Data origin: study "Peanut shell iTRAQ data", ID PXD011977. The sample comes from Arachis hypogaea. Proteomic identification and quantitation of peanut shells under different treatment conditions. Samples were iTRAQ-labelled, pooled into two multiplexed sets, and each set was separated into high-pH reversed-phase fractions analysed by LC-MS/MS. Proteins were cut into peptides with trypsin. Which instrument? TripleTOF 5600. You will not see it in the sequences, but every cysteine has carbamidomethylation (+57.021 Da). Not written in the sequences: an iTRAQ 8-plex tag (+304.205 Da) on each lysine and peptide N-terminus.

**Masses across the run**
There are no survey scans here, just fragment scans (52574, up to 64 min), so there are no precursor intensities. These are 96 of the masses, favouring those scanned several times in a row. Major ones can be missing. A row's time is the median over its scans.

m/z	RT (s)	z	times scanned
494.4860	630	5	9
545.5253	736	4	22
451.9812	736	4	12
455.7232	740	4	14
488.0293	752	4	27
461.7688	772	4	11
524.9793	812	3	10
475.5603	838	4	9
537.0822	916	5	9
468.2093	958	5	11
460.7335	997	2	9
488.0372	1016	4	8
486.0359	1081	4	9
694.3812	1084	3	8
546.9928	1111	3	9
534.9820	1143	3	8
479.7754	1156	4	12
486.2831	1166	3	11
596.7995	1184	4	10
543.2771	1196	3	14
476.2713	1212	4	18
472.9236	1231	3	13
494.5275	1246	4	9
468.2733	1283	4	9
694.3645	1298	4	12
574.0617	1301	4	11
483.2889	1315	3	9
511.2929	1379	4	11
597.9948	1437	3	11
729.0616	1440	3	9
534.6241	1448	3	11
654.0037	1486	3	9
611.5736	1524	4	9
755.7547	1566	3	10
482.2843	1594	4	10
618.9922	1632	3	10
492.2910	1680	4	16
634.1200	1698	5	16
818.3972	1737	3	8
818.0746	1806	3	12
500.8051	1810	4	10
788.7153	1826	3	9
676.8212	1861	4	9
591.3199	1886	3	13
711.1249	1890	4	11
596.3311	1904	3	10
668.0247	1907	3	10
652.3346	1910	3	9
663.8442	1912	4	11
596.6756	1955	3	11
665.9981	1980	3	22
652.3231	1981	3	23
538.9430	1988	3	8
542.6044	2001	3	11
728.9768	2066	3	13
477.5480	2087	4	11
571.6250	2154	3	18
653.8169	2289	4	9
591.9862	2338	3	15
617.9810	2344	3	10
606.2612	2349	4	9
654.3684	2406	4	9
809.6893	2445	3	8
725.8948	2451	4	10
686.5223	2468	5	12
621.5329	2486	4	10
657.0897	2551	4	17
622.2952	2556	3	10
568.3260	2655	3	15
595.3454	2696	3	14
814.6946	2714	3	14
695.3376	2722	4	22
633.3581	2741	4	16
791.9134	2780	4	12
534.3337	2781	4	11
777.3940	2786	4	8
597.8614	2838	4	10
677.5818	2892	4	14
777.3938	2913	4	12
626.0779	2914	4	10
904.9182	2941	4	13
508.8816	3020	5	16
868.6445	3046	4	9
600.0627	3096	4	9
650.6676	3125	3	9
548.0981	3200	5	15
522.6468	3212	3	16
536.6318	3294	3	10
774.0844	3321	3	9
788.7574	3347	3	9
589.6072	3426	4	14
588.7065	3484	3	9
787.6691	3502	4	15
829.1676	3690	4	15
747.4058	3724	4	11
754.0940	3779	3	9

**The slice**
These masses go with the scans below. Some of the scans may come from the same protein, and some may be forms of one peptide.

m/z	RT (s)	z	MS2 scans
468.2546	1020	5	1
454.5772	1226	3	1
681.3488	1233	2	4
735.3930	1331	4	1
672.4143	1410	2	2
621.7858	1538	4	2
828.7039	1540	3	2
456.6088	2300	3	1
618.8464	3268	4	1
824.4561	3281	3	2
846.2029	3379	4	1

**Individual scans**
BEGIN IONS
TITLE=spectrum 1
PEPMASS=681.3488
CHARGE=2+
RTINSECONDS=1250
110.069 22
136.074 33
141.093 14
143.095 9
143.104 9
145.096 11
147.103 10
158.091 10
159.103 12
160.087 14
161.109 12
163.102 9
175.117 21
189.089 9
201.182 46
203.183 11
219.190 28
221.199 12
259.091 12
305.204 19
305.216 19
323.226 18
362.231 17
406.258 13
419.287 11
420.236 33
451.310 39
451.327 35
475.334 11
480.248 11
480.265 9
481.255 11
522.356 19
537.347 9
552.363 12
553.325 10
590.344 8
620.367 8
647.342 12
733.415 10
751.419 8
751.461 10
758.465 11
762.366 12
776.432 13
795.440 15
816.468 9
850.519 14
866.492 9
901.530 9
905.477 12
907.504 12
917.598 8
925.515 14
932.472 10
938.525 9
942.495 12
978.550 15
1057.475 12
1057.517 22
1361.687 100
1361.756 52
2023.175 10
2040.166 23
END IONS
Ion assignments:
175.117 → y1
480.265 → y4
420.236 → b1
620.367 → b3
158.091 → y1-NH3
Likeliest peptide: DVTFDASFR, strong, 90%
Protein: Phospholipase A-2-activating protein (Ahy_B03g068150, A0A445A8S8)

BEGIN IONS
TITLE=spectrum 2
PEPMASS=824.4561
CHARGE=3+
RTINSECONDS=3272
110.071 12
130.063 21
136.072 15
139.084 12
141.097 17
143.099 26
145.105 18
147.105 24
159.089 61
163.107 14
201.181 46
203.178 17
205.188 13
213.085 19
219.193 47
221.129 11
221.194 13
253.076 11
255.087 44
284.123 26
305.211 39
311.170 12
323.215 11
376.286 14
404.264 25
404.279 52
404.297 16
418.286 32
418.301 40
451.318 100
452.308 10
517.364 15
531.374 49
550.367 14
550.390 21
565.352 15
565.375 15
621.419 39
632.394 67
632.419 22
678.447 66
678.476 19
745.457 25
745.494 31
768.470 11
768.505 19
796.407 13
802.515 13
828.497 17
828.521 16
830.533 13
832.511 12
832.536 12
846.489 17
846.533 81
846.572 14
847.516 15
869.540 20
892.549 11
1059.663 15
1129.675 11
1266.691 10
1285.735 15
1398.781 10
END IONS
Ion assignments:
451.318 → y1
565.352 → y2
892.549 → y5
418.301 → b1
531.374 → b2
678.447 → b3
832.511 → b5
1059.663 → b8
305.211 → whole tag
Likeliest peptide: LIFPGVGAFGNAMDVLNK, strong, 90%
Protein: Imidazole glycerol phosphate synthase hisHF (Ahy_A07g031270, A0A445C3F2)

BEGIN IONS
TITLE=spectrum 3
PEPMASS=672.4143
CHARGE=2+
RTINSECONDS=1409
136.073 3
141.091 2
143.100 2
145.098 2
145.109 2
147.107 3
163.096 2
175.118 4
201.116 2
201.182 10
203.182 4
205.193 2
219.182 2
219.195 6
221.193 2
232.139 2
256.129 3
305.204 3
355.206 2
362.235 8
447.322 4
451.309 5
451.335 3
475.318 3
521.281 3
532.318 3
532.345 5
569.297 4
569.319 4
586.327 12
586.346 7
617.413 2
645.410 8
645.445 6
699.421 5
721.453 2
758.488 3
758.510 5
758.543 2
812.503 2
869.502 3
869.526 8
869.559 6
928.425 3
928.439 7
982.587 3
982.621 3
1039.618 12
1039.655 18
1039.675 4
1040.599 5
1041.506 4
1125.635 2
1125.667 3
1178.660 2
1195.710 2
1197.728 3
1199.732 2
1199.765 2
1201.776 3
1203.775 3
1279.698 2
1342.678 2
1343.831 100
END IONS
Ion assignments:
175.118 → y1
232.139 → y2
586.327 → y6
699.421 → y7
812.503 → y8
869.526 → y9
982.621 → y10
362.235 → b1
475.318 → b2
532.345 → b3
758.510 → b5
569.297 → y6-NH3
447.322 → a2
1343.831 → parent
Likeliest peptide: GLGLIPGTVGR, very strong, 99%
Protein: Imidazole glycerol phosphate synthase hisHF (Ahy_A07g031270, A0A445C3F2)

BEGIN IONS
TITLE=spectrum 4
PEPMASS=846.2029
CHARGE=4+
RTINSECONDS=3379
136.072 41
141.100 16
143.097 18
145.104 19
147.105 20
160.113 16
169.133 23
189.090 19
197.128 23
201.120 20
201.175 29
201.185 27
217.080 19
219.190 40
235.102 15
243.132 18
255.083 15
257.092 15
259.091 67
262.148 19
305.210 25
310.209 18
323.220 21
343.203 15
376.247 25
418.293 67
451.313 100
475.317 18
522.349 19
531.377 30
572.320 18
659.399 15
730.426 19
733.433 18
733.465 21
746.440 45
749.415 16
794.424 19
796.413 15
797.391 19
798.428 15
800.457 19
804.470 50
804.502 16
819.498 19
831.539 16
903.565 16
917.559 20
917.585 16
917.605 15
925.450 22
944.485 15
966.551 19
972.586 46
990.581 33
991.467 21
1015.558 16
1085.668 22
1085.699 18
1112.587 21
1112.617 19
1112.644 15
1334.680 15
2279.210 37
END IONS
Ion assignments:
451.313 → y1
522.349 → y2
2279.210 → y20
418.293 → b1
531.377 → b2
733.433 → b4
804.470 → b5
990.581 → b7
966.551 → y6-H2O
310.209 → internal IPV
305.210 → whole tag
Likeliest peptide: LISDAVSIPVIASSGAGAAEHFSEVFAK, strong, 90%
Protein: Imidazole glycerol phosphate synthase hisHF (Ahy_A07g031270, A0A445C3F2)

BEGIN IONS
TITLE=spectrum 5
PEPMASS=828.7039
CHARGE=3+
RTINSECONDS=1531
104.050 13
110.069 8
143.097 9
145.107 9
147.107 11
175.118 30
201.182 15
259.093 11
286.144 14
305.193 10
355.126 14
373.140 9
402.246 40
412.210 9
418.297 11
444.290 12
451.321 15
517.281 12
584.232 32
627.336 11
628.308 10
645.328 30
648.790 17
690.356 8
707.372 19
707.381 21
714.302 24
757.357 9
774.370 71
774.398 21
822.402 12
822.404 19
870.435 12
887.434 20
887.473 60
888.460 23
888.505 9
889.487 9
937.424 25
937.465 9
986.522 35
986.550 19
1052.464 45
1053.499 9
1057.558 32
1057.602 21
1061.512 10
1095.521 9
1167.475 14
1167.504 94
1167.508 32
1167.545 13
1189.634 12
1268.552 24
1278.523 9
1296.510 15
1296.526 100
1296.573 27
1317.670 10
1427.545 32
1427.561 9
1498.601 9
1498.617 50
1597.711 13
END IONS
Ion assignments:
175.118 → y1
402.246 → y3
517.281 → y4
645.328 → y5
774.370 → y6
887.473 → y7
986.522 → y8
1057.558 → y9
1317.670 → y11
707.381 → b3
822.404 → b4
937.424 → b5
1052.464 → b6
1167.475 → b7
1296.526 → b8
1427.561 → b9
714.302 → b9++
1498.601 → b10
628.308 → y5-NH3
757.357 → y6-NH3
870.435 → y7-NH3
690.356 → b3-NH3
1278.523 → b8-H2O
104.050 → imm. M
Likeliest peptide: RMDDDDDEMAVIEQDVQR, very strong, 99%
Protein: HTH La-type RNA-binding domain-containing protein (Ahy_A07g031547, A0A445C499)

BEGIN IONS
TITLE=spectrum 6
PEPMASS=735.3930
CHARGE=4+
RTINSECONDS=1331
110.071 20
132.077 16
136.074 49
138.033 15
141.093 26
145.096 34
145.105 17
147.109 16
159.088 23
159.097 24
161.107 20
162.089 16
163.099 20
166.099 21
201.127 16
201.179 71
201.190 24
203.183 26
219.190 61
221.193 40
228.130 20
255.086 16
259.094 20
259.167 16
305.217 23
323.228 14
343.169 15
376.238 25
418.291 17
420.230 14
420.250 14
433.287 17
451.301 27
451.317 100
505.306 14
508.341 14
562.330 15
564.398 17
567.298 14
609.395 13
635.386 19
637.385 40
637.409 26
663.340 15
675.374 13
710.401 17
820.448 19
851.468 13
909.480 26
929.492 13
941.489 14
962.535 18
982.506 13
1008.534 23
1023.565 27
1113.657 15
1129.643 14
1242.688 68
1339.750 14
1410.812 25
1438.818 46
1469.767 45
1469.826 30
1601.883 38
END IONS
Ion assignments:
451.317 → y1
637.409 → y2
567.298 → b2
1113.657 → b4
1242.688 → b5
1339.750 → b6
1438.818 → b7
1601.883 → b8
663.340 → b3-H2O
136.074 → imm. Y
Likeliest peptide: DFNKEPVYVTGADQEWK, very strong, 99%
Protein: Fucosyltransferase (Ahy_A10g049341, A0A445B6Y1)

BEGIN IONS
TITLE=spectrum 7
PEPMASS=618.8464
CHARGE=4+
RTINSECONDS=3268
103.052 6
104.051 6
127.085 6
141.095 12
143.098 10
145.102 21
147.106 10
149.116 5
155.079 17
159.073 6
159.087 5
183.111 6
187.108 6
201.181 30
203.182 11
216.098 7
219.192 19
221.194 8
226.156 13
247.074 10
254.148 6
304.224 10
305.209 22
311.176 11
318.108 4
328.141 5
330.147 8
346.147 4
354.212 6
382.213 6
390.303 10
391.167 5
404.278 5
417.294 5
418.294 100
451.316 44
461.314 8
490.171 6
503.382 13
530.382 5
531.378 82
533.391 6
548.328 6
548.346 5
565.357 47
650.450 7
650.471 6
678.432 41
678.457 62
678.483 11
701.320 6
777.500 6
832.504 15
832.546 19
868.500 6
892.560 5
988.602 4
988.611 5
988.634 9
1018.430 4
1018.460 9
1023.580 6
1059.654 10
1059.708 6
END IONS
Ion assignments:
451.316 → y1
565.357 → y2
777.500 → y4
1023.580 → y6
418.294 → b1
531.378 → b2
678.457 → b3
988.611 → b7
1059.654 → b8
548.328 → y2-NH3
390.303 → a1
503.382 → a2
650.450 → a3
127.085 → internal PG-CO
155.079 → internal PG
247.074 → internal MD
254.148 → internal PGV
318.108 → internal AMD
104.051 → imm. M
305.209 → whole tag
Likeliest peptide: LIFPGVGAFGNAMDVLNK at M+1, moderate, 70%; alternatively LIFPGVGAFGN(+0.98)AMDVLNK, very weak, 20%
The extra dalton could be deamidation or an isotope peak.
Protein: Imidazole glycerol phosphate synthase hisHF (Ahy_A07g031270, A0A445C3F2)

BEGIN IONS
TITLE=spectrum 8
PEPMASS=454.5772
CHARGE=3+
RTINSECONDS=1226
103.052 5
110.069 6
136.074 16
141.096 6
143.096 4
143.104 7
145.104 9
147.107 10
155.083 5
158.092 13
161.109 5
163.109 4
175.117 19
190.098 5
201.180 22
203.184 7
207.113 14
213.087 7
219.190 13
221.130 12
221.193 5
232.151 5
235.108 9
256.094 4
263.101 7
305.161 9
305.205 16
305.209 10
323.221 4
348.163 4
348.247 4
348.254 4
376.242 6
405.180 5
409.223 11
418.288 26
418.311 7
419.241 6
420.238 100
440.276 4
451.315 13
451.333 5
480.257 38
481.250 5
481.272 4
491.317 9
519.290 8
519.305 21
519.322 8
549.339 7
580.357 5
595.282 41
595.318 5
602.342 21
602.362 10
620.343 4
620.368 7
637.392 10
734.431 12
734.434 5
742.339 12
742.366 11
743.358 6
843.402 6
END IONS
Same neutral mass as scan 1, at another charge and at about the same time. Recurring here: that scan's b1, y1 and y4.
Ion assignments:
175.117 → y1
409.223 → y3
480.257 → y4
595.282 → y5
742.339 → y6
843.402 → y7
420.238 → b1
519.305 → b2
158.092 → y1-NH3
305.161 → y2-NH3
602.342 → b3-H2O
491.317 → a2
207.113 → internal SF-CO
235.108 → internal SF
263.101 → internal FD
Likeliest peptide: DVTFDASFR, very strong, 99%
Protein: Phospholipase A-2-activating protein (Ahy_B03g068150, A0A445A8S8)

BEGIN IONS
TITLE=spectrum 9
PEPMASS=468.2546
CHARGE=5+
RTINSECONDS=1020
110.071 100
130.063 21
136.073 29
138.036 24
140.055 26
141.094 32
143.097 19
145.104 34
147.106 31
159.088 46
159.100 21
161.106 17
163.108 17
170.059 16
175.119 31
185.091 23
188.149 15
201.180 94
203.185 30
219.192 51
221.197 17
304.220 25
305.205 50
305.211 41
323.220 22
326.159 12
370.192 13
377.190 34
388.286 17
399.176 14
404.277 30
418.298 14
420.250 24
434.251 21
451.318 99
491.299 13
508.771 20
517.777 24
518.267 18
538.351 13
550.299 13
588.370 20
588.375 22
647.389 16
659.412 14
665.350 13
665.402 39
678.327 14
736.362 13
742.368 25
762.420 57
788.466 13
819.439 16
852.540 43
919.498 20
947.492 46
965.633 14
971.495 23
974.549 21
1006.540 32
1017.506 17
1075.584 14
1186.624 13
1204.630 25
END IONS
Ion assignments:
451.318 → y1
588.375 → y2
659.412 → y3
788.466 → y4
974.549 → y5
1075.584 → y6
1204.630 → y7
370.192 → y13^5
491.299 → b1
647.389 → b2
762.420 → b3
819.439 → b4
947.492 → b5
517.777 → b6++
1186.624 → y7-H2O
1017.506 → b6-NH3
508.771 → b6-H2O++
110.071 → imm. H
305.211 → whole tag
Likeliest peptide: WRN(+0.98)GQSVETWEAHK, strong, 90%
Protein: Phospholipase A-2-activating protein (Ahy_B03g068150, A0A445A8S8)

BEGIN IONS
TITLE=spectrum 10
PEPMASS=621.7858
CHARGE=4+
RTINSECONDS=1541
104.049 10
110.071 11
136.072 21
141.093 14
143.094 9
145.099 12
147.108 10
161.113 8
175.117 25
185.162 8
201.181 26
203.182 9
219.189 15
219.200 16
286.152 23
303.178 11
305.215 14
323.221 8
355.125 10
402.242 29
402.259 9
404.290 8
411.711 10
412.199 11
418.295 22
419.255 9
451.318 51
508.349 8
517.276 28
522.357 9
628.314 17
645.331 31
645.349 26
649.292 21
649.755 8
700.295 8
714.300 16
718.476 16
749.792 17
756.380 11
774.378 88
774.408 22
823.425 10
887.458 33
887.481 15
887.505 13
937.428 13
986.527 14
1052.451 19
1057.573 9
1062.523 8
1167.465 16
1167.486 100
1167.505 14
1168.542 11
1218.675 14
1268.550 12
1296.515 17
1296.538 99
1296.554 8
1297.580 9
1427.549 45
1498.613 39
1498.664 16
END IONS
Same neutral mass as scan 5, at another charge and at about the same time. Shared peaks include scan 5's y1, y3, y4, y5, y6, y7, y8 and y9.
Ion assignments:
175.117 → y1
303.178 → y2
402.242 → y3
517.276 → y4
645.331 → y5
774.378 → y6
887.458 → y7
986.527 → y8
1057.573 → y9
411.711 → b4++
937.428 → b5
1052.451 → b6
1167.486 → b7
1296.538 → b8
1427.549 → b9
714.300 → b9++
1498.613 → b10
286.152 → y2-NH3
628.314 → y5-NH3
305.215 → whole tag
Likeliest peptide: RMDDDDDEMAVIEQDVQR, very strong, 99%
Protein: HTH La-type RNA-binding domain-containing protein (Ahy_A07g031547, A0A445C499)

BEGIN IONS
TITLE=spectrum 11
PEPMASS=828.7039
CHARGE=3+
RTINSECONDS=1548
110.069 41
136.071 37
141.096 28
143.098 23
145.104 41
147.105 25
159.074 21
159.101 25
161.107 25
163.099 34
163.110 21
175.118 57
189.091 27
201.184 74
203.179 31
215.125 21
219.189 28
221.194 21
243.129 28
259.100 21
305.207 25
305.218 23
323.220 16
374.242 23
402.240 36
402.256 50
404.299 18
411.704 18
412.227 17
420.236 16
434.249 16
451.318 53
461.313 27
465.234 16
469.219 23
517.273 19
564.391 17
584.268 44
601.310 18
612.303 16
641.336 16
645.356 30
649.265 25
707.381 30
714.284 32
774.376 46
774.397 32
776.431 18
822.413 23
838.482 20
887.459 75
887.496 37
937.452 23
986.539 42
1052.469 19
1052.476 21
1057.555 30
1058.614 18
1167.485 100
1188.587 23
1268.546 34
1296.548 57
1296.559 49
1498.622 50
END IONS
The same precursor as scan 5 and at about the same time. The peaks in common include scan 5's b10, y1, y3, y4, y6, y7, y8 and y9.
Ion assignments:
175.118 → y1
402.240 → y3
517.273 → y4
774.376 → y6
887.459 → y7
986.539 → y8
1057.555 → y9
1188.587 → y10
461.313 → b1
707.381 → b3
822.413 → b4
411.704 → b4++
937.452 → b5
469.219 → b5++
1052.469 → b6
1167.485 → b7
1296.548 → b8
714.284 → b9++
1498.622 → b10
Likeliest peptide: RMDDDDDEMAVIEQDVQR, very strong, 99%
Protein: HTH La-type RNA-binding domain-containing protein (Ahy_A07g031547, A0A445C499)

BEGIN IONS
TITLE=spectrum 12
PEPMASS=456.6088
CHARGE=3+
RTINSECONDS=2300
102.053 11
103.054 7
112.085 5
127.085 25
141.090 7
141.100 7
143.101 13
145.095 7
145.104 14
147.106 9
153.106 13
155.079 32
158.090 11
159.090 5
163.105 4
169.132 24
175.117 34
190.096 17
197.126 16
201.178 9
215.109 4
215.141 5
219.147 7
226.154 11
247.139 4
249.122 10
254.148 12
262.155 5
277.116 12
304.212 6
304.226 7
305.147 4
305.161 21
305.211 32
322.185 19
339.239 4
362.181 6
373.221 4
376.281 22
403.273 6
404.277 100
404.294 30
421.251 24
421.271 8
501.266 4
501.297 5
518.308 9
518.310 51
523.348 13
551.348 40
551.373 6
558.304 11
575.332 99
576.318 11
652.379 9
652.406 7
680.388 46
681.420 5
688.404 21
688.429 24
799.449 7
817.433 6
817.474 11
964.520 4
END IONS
Ion assignments:
175.117 → y1
322.185 → y2
421.251 → y3
518.308 → y4
575.332 → y5
688.404 → y6
964.520 → y8
404.277 → b1
551.348 → b2
680.388 → b3
158.090 → y1-NH3
305.161 → y2-NH3
558.304 → y5-NH3
799.449 → y7-H2O
376.281 → a1
523.348 → a2
652.406 → a3
127.085 → internal GP-CO
155.079 → internal GP
169.132 → internal PV-CO
197.126 → internal PV
249.122 → internal FE-CO
254.148 → internal GPV
277.116 → internal FE
102.053 → imm. E
112.085 → imm. R-NH3
305.211 → whole tag
Likeliest peptide: VFEIGPVFR, very strong, 99%
Protein: aspartate--tRNA ligase (Ahy_A06g030553, A0A445CWQ9)

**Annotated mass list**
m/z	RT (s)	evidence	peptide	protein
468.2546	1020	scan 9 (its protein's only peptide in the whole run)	WRN(+0.98)GQSVETWEAHK	Phospholipase A-2-activating protein (A0A445A8S8) (rests on one peptide)
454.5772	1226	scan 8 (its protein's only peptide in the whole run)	DVTFDASFR	Phospholipase A-2-activating protein (A0A445A8S8) (rests on one peptide)
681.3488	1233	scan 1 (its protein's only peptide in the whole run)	DVTFDASFR	Phospholipase A-2-activating protein (A0A445A8S8) (rests on one peptide)
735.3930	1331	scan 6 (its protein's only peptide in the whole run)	DFNKEPVYVTGADQEWK	Fucosyltransferase (A0A445B6Y1) (rests on one peptide)
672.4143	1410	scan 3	GLGLIPGTVGR	Imidazole glycerol phosphate synthase hisHF (A0A445C3F2)
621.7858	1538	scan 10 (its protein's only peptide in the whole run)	RMDDDDDEMAVIEQDVQR	HTH La-type RNA-binding domain-containing protein (A0A445C499) (rests on one peptide)
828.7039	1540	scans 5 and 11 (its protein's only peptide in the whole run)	RMDDDDDEMAVIEQDVQR	HTH La-type RNA-binding domain-containing protein (A0A445C499) (rests on one peptide)
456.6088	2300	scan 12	VFEIGPVFR	aspartate--tRNA ligase (A0A445CWQ9)
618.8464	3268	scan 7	LIFPGVGAFGNAMDVLNK at M+1 (uncertain)	Imidazole glycerol phosphate synthase hisHF (A0A445C3F2)
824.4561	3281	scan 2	LIFPGVGAFGNAMDVLNK	Imidazole glycerol phosphate synthase hisHF (A0A445C3F2)
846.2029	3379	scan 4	LISDAVSIPVIASSGAGAAEHFSEVFAK	Imidazole glycerol phosphate synthase hisHF (A0A445C3F2)

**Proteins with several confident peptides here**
- Scans 1, 8 and 9: 2 peptides of Phospholipase A-2-activating protein (Ahy_B03g068150, A0A445A8S8). These scans cover residues 136-149 and 536-544 of its 846 residues.
- Scans 2, 3, 4 and 7: 3 peptides of Imidazole glycerol phosphate synthase hisHF (Ahy_A07g031270, A0A445C3F2). These scans cover residues 104-121, 160-170 and 531-558 of its 593 residues.